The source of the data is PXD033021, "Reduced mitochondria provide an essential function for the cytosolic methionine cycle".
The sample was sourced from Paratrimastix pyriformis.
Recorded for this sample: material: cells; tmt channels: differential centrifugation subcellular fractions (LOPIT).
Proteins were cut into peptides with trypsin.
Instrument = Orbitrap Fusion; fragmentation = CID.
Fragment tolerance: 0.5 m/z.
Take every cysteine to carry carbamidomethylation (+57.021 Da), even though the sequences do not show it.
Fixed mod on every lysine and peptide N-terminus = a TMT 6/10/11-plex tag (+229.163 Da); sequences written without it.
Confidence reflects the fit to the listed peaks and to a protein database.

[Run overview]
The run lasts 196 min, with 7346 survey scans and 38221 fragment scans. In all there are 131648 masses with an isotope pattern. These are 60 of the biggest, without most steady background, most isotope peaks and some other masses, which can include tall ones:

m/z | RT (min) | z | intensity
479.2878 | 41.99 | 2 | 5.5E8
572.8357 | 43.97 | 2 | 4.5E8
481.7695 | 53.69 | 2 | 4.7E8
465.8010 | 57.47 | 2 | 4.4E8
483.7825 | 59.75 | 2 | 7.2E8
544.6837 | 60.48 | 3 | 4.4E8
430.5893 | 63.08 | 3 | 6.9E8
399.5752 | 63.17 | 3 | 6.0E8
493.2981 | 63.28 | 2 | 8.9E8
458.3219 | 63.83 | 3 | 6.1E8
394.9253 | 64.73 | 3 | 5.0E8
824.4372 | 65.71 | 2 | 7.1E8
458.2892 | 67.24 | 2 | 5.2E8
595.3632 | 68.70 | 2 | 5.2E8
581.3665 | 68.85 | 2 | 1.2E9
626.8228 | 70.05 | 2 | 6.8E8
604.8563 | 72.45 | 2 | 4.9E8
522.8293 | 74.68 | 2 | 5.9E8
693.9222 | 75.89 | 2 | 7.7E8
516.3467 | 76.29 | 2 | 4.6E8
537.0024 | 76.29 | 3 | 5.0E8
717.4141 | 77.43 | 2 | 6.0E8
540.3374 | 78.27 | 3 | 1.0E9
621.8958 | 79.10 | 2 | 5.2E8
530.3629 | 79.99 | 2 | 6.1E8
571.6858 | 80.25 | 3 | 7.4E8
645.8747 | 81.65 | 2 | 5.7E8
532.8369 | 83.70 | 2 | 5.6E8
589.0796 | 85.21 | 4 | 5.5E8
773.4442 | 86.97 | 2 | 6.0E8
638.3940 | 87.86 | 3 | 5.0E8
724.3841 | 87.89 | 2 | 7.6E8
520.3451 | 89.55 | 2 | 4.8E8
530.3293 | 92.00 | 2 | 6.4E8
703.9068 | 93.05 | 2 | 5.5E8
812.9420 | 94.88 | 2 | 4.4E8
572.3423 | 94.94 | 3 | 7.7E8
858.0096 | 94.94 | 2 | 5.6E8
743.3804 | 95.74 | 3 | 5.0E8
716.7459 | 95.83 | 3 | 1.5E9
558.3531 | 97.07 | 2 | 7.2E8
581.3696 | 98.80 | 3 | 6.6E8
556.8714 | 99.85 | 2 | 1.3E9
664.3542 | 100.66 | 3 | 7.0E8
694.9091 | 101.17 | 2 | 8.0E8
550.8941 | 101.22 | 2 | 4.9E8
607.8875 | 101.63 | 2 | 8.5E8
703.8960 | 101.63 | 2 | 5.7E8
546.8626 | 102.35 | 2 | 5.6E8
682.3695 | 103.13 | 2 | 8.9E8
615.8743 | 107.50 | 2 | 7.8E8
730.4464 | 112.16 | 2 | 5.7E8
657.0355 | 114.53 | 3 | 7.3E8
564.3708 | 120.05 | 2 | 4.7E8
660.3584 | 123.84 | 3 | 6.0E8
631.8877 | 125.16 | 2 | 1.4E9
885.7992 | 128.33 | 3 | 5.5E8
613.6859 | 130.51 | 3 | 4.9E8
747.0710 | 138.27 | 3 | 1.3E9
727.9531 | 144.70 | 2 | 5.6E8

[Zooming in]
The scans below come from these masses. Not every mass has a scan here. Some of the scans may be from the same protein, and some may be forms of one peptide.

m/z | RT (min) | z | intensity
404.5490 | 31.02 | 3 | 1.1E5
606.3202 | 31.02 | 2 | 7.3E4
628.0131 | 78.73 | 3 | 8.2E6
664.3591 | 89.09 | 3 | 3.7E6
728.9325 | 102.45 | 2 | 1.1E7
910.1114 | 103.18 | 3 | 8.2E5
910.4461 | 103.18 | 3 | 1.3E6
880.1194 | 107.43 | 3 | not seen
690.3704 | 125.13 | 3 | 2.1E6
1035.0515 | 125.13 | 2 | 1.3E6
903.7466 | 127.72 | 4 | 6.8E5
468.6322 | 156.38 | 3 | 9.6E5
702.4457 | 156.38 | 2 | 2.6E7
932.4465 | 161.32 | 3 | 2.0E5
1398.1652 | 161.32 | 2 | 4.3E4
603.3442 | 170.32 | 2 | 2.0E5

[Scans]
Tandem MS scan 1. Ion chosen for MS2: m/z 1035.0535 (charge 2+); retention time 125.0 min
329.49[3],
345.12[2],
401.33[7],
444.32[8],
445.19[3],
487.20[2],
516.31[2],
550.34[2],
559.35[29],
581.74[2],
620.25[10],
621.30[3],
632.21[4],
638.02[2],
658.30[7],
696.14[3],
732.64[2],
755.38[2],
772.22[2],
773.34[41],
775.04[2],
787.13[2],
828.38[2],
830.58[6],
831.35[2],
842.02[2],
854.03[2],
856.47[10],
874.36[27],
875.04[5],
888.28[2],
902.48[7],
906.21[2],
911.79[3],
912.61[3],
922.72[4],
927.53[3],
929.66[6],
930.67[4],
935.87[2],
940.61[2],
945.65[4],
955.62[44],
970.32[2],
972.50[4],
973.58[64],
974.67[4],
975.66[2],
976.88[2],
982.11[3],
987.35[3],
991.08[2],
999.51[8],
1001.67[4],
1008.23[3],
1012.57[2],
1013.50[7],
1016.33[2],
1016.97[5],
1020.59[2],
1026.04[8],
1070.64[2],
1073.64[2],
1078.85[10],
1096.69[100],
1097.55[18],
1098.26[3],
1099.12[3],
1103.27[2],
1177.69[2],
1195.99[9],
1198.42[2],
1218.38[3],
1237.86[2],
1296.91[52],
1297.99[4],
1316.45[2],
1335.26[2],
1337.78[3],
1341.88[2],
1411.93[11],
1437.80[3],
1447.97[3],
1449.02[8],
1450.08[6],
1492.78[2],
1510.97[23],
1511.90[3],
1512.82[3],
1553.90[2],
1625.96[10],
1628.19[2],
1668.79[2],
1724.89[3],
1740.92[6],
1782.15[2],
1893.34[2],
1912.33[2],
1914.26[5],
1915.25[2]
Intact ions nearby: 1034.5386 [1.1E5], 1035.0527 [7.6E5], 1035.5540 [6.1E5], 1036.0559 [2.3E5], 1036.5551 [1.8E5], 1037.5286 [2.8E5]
Putative peptide: VDDVDTVPPGLSEDIIR (confidence 0.99)
Source protein: Iron-sulfur cluster assembly scaffold protein SufB (PAPYR_903, A0ABQ8UT31)
Explained peaks: 329.49 [b1] | 401.33 [y3] | 444.32 [b2] | 445.19 [b2 iso1] | 516.31 [y4] | 559.35 [b3] | 658.30 [b4] | 755.38 [b5-H2O] | 773.34 [b5] | 856.47 [b6-H2O] | 874.36 [b6] | 902.48 [y8] | 945.65 [a7] | 955.62 [b7-H2O] | 973.58 [b7] | 974.67 [b7 iso1] | 999.51 [y9] | 1026.04 [precursor-H2O^2+] | 1070.64 [b8] | 1096.69 [y10] | 1097.55 [y10 iso1] | 1195.99 [y11] | 1296.91 [y12] | 1297.99 [y12 iso1] | 1337.78 [b11] | 1411.93 [y13] | 1510.97 [y14] | 1511.90 [y14 iso1] | 1625.96 [y15] | 1740.92 [y16] | 1782.15 [b15]

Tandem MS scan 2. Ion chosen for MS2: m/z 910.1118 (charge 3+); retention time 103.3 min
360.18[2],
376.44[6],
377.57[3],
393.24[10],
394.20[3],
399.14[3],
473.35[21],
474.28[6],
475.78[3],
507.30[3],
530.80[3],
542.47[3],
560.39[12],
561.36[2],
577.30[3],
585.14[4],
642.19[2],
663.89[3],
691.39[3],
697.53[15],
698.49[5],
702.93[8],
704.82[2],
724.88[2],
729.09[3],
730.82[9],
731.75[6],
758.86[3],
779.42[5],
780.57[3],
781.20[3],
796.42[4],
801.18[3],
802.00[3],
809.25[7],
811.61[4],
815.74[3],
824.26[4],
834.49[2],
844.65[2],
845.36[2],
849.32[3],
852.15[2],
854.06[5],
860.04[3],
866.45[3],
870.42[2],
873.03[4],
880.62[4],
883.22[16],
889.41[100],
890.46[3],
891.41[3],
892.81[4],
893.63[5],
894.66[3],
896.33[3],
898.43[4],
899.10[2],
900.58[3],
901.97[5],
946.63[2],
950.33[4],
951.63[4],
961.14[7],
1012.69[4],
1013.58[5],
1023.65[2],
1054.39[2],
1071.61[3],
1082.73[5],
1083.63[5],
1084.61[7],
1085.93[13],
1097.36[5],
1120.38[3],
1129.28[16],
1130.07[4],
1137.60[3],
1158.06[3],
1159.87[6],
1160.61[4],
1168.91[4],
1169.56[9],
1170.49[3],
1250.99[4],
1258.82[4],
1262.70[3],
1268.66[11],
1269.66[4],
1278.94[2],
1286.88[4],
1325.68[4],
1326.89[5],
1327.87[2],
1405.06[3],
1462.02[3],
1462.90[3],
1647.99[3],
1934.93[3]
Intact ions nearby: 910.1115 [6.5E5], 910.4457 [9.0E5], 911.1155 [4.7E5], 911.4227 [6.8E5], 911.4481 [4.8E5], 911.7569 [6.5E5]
Putative peptide: YPGM[Oxidation]DCISVGPYMTDVHSPK (confidence 0.98)
Source protein: Aminoacyl-histidine dipeptidase (PAPYR_4967, A0ABQ8UIW2)
Explained peaks: 376.44 [y1] | 393.24 [b1] | 394.20 [b1 iso1] | 473.35 [y2] | 474.28 [y2 iso1] | 560.39 [y3] | 561.36 [y3 iso1] | 697.53 [y4] | 698.49 [y4 iso1] | 730.82 [y11^2+] | 880.62 [y14^2+] | 893.63 [y6-H2O] | 894.66 [y6-H2O iso1] | 1012.69 [y7] | 1169.56 [b8] | 1170.49 [b8 iso1] | 1268.66 [b9] | 1269.66 [b9 iso1] | 1325.68 [b10]

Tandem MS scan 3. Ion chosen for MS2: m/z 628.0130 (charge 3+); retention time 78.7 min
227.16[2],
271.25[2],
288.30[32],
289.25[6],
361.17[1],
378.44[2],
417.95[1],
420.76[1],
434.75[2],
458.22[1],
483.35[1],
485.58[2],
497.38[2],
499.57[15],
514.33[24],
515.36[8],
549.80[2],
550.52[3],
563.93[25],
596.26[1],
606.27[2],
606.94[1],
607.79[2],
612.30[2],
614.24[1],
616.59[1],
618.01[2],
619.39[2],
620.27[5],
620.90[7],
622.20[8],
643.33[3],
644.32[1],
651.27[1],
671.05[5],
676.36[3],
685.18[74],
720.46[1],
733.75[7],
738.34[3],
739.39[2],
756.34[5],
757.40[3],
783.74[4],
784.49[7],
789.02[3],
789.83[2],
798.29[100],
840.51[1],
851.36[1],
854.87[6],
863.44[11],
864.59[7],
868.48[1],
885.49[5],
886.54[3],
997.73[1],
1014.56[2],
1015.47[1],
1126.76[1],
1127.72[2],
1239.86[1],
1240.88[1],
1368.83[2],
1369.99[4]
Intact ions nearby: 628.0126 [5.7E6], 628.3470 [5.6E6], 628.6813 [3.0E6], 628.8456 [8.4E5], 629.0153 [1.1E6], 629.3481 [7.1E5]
Putative peptide: NRPASLEEIEPEIR (confidence 0.99)
Source protein: Iron-sulfur cluster assembly scaffold protein SufB (PAPYR_903, A0ABQ8UT31)
Explained peaks: 271.25 [y2-NH3] | 288.30 [y2] | 378.44 [b5^2+] | 499.57 [b7^2+] | 514.33 [y4] | 515.36 [y4 iso1] | 563.93 [b8^2+] | 620.27 [b9^2+] | 622.20 [precursor-H2O^3+] | 685.18 [b10^2+] | 756.34 [y6] | 757.40 [y6 iso1] | 789.02 [b12-H2O^2+] | 798.29 [b12^2+] | 885.49 [y7] | 1014.56 [y8] | 1015.47 [y8 iso1] | 1127.72 [y9] | 1368.83 [b10]

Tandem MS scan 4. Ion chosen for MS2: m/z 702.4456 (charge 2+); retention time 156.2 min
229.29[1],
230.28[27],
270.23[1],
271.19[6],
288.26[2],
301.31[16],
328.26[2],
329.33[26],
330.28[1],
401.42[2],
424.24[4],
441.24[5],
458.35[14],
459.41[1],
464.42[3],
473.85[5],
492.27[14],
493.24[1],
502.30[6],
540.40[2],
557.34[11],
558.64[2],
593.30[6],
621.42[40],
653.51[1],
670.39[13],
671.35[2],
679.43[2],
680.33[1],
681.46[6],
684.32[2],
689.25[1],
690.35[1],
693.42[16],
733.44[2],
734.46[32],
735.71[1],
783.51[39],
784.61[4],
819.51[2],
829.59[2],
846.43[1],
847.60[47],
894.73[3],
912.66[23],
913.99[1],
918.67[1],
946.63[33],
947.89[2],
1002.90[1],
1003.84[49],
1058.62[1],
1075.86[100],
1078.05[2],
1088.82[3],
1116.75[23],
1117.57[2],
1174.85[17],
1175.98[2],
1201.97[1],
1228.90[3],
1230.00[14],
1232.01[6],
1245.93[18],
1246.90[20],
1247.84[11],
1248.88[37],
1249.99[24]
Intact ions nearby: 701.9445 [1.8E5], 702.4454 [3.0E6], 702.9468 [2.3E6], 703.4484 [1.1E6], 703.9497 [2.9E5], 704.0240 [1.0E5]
Putative peptide: VYELLVGIIR (confidence 0.99)
Source protein: Aminoacyl-histidine dipeptidase (PAPYR_4967, A0ABQ8UIW2)
Explained peaks: 271.19 [y2-NH3] | 288.26 [y2] | 301.31 [a1] | 329.33 [b1] | 458.35 [y4] | 459.41 [y4 iso1] | 464.42 [a2] | 492.27 [b2] | 493.24 [b2 iso1] | 540.40 [y5-NH3] | 557.34 [y5] | 593.30 [a3] | 621.42 [b3] | 670.39 [y6] | 671.35 [y6 iso1] | 693.42 [precursor-H2O^2+] | 734.46 [b4] | 783.51 [y7] | 784.61 [y7 iso1] | 819.51 [a5] | 829.59 [b5-H2O] | 847.60 [b5] | 894.73 [y8-H2O] | 912.66 [y8] | 946.63 [b6] | 1003.84 [b7] | 1075.86 [y9] | 1088.82 [a8] | 1116.75 [b8] | 1117.57 [b8 iso1] | 1230.00 [b9]

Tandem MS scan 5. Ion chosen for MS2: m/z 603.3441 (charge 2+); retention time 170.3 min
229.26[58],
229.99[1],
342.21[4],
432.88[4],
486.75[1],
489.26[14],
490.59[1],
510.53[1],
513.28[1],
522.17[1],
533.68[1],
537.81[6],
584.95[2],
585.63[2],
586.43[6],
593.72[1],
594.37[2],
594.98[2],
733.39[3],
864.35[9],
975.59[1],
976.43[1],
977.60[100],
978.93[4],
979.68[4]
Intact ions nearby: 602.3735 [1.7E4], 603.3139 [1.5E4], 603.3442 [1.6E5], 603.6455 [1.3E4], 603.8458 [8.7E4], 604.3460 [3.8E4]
Putative peptide: EFINMLPL (confidence 0.70)
Source protein: Septum-promoting GTP-binding protein 1 (PAPYR_1248, A0ABQ8UVF3), if the peptide is right
Explained peaks: 229.26 [y2] | 342.21 [y3] | 489.26 [b2-NH3] | 733.39 [b4] | 864.35 [b5] | 977.60 [b6]

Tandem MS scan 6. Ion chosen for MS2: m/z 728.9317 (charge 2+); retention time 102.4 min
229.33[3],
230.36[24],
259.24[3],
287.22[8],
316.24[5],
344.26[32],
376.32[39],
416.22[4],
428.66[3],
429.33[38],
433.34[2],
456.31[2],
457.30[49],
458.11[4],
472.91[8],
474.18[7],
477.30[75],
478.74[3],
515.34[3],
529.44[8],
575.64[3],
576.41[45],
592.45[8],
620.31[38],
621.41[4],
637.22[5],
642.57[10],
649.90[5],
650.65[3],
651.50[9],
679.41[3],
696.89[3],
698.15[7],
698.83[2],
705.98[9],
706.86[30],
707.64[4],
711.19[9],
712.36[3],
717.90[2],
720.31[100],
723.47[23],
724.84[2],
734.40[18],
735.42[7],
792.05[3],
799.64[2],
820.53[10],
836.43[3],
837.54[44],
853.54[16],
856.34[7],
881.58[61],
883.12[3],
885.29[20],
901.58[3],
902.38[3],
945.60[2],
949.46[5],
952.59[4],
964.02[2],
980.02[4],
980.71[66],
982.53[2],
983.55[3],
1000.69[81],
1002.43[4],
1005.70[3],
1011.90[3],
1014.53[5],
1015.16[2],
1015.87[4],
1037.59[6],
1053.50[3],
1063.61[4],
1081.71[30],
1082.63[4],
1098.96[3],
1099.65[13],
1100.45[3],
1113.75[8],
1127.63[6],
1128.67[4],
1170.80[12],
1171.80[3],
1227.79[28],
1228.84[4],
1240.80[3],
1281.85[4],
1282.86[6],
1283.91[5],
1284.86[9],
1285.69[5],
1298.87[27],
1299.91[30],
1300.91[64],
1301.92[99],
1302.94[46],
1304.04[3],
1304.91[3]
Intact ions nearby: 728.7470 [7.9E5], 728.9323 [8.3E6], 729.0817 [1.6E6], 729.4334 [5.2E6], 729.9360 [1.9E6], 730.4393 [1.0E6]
Putative peptide: GGIYNFVTK (confidence 0.99)
Source protein: Iron-sulfur cluster assembly scaffold protein SufB (PAPYR_903, A0ABQ8UT31)
Explained peaks: 259.24 [a1] | 287.22 [b1] | 316.24 [a2] | 344.26 [b2] | 376.32 [y1] | 429.33 [a3] | 457.30 [b3] | 458.11 [b3 iso1] | 477.30 [y2] | 576.41 [y3] | 620.31 [b4] | 621.41 [b4 iso1] | 720.31 [precursor-H2O^2+] | 723.47 [y4] | 734.40 [b5] | 735.42 [b5 iso1] | 820.53 [y5-NH3] | 837.54 [y5] | 853.54 [a6] | 881.58 [b6] | 952.59 [a7] | 980.71 [b7] | 982.53 [y6-H2O] | 983.55 [y6-NH3] | 1000.69 [y6] | 1063.61 [b8-H2O] | 1081.71 [b8] | 1082.63 [b8 iso1] | 1113.75 [y7] | 1170.80 [y8] | 1171.80 [y8 iso1]

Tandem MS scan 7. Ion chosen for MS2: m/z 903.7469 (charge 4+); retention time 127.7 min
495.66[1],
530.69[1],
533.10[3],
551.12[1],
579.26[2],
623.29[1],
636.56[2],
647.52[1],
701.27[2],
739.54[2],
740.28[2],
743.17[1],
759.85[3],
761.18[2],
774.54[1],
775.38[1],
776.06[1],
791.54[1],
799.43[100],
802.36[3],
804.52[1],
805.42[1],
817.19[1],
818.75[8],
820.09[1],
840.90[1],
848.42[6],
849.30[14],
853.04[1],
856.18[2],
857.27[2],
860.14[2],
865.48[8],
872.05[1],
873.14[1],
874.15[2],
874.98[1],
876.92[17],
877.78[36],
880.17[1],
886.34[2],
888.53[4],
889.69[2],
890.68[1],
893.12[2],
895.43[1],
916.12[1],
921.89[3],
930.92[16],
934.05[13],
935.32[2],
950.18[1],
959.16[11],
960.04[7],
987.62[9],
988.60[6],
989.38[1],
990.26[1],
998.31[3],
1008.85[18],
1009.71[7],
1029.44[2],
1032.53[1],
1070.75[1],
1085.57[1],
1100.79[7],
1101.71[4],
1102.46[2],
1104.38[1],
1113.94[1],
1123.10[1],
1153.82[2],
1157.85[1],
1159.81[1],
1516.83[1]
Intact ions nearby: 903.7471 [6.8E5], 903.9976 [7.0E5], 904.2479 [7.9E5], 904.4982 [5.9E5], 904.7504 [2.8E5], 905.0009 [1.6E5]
Putative peptide: LSTDELVLGDDETEIGVPVENPAAANKK (confidence 0.99)
Source protein: Iron-sulfur cluster assembly scaffold protein SufB (PAPYR_903, A0ABQ8UT31)
Explained peaks: 701.27 [y9^2+] | 799.43 [y11^2+] | 874.15 [b14^2+] | 876.92 [y13^2+] | 888.53 [b6] | 889.69 [b6 iso1] | 930.92 [b15^2+] | 934.05 [y14^2+] | 959.16 [b16^2+] | 987.62 [b7] | 988.60 [b7 iso1] | 998.31 [y15^2+] | 1008.85 [b17^2+] | 1100.79 [b8] | 1101.71 [b8 iso1]

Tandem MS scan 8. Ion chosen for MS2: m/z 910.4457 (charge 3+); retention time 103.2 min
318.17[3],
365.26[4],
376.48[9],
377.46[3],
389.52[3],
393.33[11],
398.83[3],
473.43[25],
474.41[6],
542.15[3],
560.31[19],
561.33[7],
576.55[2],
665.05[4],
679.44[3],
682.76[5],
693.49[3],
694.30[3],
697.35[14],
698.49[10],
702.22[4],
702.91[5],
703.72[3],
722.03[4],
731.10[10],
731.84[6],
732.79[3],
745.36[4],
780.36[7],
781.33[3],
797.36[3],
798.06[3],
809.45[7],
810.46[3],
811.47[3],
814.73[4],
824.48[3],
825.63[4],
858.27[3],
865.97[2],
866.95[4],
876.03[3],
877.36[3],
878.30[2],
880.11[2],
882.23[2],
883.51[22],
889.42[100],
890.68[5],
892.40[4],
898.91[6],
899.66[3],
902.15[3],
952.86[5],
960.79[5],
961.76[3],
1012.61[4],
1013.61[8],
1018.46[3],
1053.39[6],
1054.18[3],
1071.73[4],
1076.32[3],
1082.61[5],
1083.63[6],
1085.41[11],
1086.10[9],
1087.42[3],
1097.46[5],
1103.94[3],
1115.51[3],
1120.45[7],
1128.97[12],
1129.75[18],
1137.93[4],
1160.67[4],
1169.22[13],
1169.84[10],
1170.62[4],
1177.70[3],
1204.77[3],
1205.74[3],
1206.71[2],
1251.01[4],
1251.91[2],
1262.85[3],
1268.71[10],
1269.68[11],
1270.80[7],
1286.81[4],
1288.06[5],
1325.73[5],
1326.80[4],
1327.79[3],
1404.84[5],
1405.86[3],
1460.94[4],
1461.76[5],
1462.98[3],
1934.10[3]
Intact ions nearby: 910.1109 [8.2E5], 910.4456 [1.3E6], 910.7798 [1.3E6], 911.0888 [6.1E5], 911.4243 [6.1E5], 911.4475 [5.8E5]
Putative peptide: YPGM[Oxidation]DCISVGPYMTDVHSPK via the M+1 peak (confidence 0.98)
Source protein: Aminoacyl-histidine dipeptidase (PAPYR_4967, A0ABQ8UIW2)
Explained peaks: 365.26 [a1] | 376.48 [y1] | 377.46 [y1 iso1] | 393.33 [b1] | 473.43 [y2] | 474.41 [y2 iso1] | 560.31 [y3] | 561.33 [y3 iso1] | 694.30 [b4] | 697.35 [y4] | 731.10 [y11^2+] | 809.45 [b5] | 810.46 [b5 iso1] | 960.79 [y15^2+] | 1012.61 [y7] | 1082.61 [b7] | 1085.41 [b17^2+] | 1128.97 [b18^2+] | 1169.84 [b8] | 1268.71 [b9] | 1325.73 [b10] | 1326.80 [b10 iso1] | 1460.94 [y11]

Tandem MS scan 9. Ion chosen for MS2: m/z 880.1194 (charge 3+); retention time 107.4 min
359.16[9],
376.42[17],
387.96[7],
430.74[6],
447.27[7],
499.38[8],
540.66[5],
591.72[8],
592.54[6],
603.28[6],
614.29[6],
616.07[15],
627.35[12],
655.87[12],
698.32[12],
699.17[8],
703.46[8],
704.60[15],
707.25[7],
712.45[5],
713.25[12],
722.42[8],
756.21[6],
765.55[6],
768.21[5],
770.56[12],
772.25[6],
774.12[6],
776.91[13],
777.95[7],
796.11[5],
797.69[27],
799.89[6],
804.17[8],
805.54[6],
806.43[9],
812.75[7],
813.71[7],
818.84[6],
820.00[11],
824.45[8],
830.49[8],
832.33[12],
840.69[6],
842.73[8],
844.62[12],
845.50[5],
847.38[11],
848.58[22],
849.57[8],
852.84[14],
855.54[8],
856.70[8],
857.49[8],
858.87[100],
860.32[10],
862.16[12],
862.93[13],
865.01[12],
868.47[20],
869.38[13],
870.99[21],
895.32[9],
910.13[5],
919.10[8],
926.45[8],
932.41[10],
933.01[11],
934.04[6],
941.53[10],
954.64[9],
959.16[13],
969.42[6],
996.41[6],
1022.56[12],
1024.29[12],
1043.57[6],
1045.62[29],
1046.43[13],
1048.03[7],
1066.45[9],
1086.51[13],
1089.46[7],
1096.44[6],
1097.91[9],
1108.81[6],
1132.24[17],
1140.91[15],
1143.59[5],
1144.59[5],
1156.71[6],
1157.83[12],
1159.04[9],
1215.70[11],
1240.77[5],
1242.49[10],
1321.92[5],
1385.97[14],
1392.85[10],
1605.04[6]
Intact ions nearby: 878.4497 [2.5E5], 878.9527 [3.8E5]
Putative peptide: EPEIYAIHAGLECGM[Oxidation]FQAK (confidence 0.99)
Source protein: Aminoacyl-histidine dipeptidase (PAPYR_4967, A0ABQ8UIW2)
Explained peaks: 359.16 [b1] | 376.42 [y1] | 447.27 [y2] | 627.35 [b9^2+] | 655.87 [b10^2+ or y9-H2O^2+] | 698.32 [b4] | 712.45 [b11^2+] | 722.42 [y4] | 776.91 [b12^2+] | 797.69 [y12^2+] | 926.45 [y6] | 932.41 [b6] | 959.16 [b15^2+] | 1045.62 [b7] | 1046.43 [b7 iso1] | 1086.51 [y7] | 1132.24 [b18^2+] | 1140.91 [y18^2+] | 1215.70 [y8]

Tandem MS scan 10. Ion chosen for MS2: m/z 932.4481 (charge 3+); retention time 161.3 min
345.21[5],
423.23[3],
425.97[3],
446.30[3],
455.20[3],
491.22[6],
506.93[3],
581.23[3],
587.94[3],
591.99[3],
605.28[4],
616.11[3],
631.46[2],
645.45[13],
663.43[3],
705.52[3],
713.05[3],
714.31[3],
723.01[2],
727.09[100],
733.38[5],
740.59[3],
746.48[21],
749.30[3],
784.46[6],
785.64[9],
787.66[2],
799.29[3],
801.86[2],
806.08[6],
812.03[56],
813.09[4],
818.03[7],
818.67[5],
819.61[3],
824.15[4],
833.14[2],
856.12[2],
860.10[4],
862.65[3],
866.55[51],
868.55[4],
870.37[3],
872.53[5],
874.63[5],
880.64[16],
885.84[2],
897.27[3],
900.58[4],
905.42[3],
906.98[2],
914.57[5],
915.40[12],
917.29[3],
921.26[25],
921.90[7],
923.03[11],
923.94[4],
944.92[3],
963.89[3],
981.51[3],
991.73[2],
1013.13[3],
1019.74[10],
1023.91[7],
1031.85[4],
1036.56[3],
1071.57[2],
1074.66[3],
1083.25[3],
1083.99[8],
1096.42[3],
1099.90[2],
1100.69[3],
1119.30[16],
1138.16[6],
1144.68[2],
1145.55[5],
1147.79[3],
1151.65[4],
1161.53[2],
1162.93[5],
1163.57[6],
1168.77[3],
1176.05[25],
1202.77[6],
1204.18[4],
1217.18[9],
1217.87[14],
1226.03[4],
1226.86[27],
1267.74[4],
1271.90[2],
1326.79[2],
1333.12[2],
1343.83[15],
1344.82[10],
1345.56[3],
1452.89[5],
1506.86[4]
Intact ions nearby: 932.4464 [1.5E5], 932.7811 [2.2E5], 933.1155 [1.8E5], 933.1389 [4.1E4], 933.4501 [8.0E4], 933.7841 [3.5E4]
Putative peptide: EPHWAYFEYPPIDYQALTYY (confidence 0.99)
Source protein: Iron-sulfur cluster assembly scaffold protein SufB (PAPYR_903, A0ABQ8UT31)
Explained peaks: 345.21 [y2] | 446.30 [y3] | 645.45 [b8^2+] | 727.09 [b9^2+] | 880.64 [b12^2+] | 1019.74 [b14^2+] | 1036.56 [y8] | 1083.99 [b15^2+] | 1119.30 [b16^2+] | 1176.05 [b17^2+] | 1217.18 [b18-H2O^2+] | 1343.83 [y11] | 1344.82 [y11 iso1] | 1452.89 [b9] | 1506.86 [y12]

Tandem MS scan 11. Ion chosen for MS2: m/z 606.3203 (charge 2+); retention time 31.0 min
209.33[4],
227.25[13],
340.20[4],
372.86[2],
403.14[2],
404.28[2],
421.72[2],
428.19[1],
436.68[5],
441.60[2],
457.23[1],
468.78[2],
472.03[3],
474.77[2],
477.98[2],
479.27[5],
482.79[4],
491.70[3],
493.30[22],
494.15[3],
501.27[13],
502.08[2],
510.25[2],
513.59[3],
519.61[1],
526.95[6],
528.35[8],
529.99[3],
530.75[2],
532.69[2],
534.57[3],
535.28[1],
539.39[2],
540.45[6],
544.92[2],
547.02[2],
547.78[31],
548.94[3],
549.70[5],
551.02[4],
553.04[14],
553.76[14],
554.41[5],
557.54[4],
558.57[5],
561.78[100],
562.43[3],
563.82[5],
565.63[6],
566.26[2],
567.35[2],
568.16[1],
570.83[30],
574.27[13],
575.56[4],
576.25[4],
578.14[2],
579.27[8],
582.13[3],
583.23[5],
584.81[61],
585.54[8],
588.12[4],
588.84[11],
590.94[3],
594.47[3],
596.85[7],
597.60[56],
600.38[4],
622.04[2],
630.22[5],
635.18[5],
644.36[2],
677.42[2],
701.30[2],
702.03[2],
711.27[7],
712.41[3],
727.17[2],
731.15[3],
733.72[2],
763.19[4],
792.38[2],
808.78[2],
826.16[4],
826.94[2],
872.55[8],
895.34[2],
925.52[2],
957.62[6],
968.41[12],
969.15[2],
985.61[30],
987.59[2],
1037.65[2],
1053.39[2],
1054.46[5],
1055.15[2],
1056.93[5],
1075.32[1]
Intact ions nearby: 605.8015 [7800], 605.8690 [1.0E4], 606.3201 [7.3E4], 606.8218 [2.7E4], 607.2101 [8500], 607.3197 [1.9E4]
Putative peptide: RDENQLHA (confidence 0.99)
Source protein: Iron-sulfur cluster assembly scaffold protein SufB (PAPYR_903, A0ABQ8UT31)
Explained peaks: 227.25 [y2] | 340.20 [y3] | 493.30 [b6^2+] | 501.27 [b2] | 502.08 [b2 iso1] | 553.04 [b7-H2O^2+] | 561.78 [b7^2+] | 597.60 [precursor-H2O^2+] | 630.22 [b3] | 711.27 [y6] | 712.41 [y6 iso1] | 872.55 [b5] | 968.41 [b6-NH3] | 985.61 [b6]

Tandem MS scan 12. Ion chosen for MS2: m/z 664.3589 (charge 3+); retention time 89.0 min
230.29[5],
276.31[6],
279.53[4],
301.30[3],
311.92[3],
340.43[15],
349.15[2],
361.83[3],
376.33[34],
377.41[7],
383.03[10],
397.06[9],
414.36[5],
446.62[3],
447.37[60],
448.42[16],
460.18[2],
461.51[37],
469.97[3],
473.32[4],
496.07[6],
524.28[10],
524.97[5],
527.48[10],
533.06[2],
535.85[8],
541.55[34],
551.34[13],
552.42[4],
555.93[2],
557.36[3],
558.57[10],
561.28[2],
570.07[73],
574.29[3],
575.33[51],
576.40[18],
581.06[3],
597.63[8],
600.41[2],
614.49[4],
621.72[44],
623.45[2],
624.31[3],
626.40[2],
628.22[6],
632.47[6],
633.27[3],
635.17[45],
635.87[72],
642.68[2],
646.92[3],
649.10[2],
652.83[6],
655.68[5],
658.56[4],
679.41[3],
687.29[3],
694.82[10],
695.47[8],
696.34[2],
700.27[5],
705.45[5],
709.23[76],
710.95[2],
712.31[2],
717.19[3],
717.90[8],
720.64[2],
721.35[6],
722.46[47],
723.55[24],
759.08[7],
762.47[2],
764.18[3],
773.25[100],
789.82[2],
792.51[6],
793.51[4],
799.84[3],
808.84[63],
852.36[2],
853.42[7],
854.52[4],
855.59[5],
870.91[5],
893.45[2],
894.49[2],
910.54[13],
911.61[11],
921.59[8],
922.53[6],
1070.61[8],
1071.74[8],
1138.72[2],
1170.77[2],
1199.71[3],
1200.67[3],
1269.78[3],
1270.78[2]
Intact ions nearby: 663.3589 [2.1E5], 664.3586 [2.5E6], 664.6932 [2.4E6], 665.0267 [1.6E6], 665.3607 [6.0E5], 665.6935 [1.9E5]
Relative to scan 9, the neutral mass is about 647.28 Da lighter. Shared peaks include scan 9's y1, y2 and y4. Moved by the same mass, divided by the ion's charge: scan 9's b15^2+ to 635.17 (b10^2+ here), b18^2+ to 808.84 (b13^2+ here).
Putative peptide: AIHAGLECGMFQAK (confidence 0.99)
Source protein: Aminoacyl-histidine dipeptidase (PAPYR_4967, A0ABQ8UIW2)
Explained peaks: 301.30 [b1] | 340.43 [b5^2+] | 376.33 [y1] | 377.41 [y1 iso1] | 397.06 [b6^2+] | 414.36 [b2] | 447.37 [y2] | 448.42 [y2 iso1] | 461.51 [b7^2+] | 527.48 [y7-NH3^2+] | 535.85 [y7^2+] | 541.55 [b8^2+] | 551.34 [b3] | 552.42 [b3 iso1] | 557.36 [y3-H2O] | 570.07 [b9^2+] | 575.33 [y3] | 576.40 [y3 iso1] | 635.17 [b10^2+] | 679.41 [b5] | 705.45 [y4-NH3] | 709.23 [b11^2+] | 722.46 [y4] | 723.55 [y4 iso1] | 773.25 [b12^2+] | 792.51 [b6] | 808.84 [b13^2+] | 853.42 [y5] | 854.52 [y5 iso1] | 910.54 [y6] | 921.59 [b7] | 922.53 [b7 iso1] | 1070.61 [y7] | 1199.71 [y8] | 1200.67 [y8 iso1] | 1269.78 [b10] | 1270.78 [b10 iso1]

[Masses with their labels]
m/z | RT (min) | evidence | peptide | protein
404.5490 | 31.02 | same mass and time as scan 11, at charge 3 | RDENQLHA | Iron-sulfur cluster assembly scaffold protein SufB (A0ABQ8UT31)
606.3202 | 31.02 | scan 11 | RDENQLHA | Iron-sulfur cluster assembly scaffold protein SufB (A0ABQ8UT31)
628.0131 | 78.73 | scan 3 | NRPASLEEIEPEIR | Iron-sulfur cluster assembly scaffold protein SufB (A0ABQ8UT31)
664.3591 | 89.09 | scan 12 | AIHAGLECGMFQAK | Aminoacyl-histidine dipeptidase (A0ABQ8UIW2)
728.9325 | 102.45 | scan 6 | GGIYNFVTK | Iron-sulfur cluster assembly scaffold protein SufB (A0ABQ8UT31)
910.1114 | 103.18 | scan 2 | YPGM[Oxidation]DCISVGPYMTDVHSPK | Aminoacyl-histidine dipeptidase (A0ABQ8UIW2)
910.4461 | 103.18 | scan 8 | YPGM[Oxidation]DCISVGPYMTDVHSPK via the M+1 peak | Aminoacyl-histidine dipeptidase (A0ABQ8UIW2)
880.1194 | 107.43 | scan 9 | EPEIYAIHAGLECGM[Oxidation]FQAK | Aminoacyl-histidine dipeptidase (A0ABQ8UIW2)
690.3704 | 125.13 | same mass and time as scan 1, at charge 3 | VDDVDTVPPGLSEDIIR | Iron-sulfur cluster assembly scaffold protein SufB (A0ABQ8UT31)
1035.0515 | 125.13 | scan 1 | VDDVDTVPPGLSEDIIR | Iron-sulfur cluster assembly scaffold protein SufB (A0ABQ8UT31)
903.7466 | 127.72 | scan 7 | LSTDELVLGDDETEIGVPVENPAAANKK | Iron-sulfur cluster assembly scaffold protein SufB (A0ABQ8UT31)
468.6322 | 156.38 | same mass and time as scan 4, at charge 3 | VYELLVGIIR | Aminoacyl-histidine dipeptidase (A0ABQ8UIW2)
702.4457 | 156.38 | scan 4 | VYELLVGIIR | Aminoacyl-histidine dipeptidase (A0ABQ8UIW2)
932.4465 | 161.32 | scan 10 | EPHWAYFEYPPIDYQALTYY | Iron-sulfur cluster assembly scaffold protein SufB (A0ABQ8UT31)
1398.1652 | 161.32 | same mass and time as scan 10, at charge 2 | EPHWAYFEYPPIDYQALTYY | Iron-sulfur cluster assembly scaffold protein SufB (A0ABQ8UT31)
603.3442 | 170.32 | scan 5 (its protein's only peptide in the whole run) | EFINMLPL (uncertain) | Septum-promoting GTP-binding protein 1 (A0ABQ8UVF3), if the peptide is right (rests on one peptide)

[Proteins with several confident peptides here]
- Scans 1, 3, 6, 7, 10 and 11: 6 peptides of Iron-sulfur cluster assembly scaffold protein SufB (PAPYR_903, A0ABQ8UT31). These scans cover residues 7-34, 55-71, 99-118, 127-140, 278-285 and 315-323 of its 515 residues.
- Scans 2, 4, 8, 9 and 12: 4 peptides of Aminoacyl-histidine dipeptidase (PAPYR_4967, A0ABQ8UIW2). These scans cover residues 436-474 and 485-494 of its 497 residues.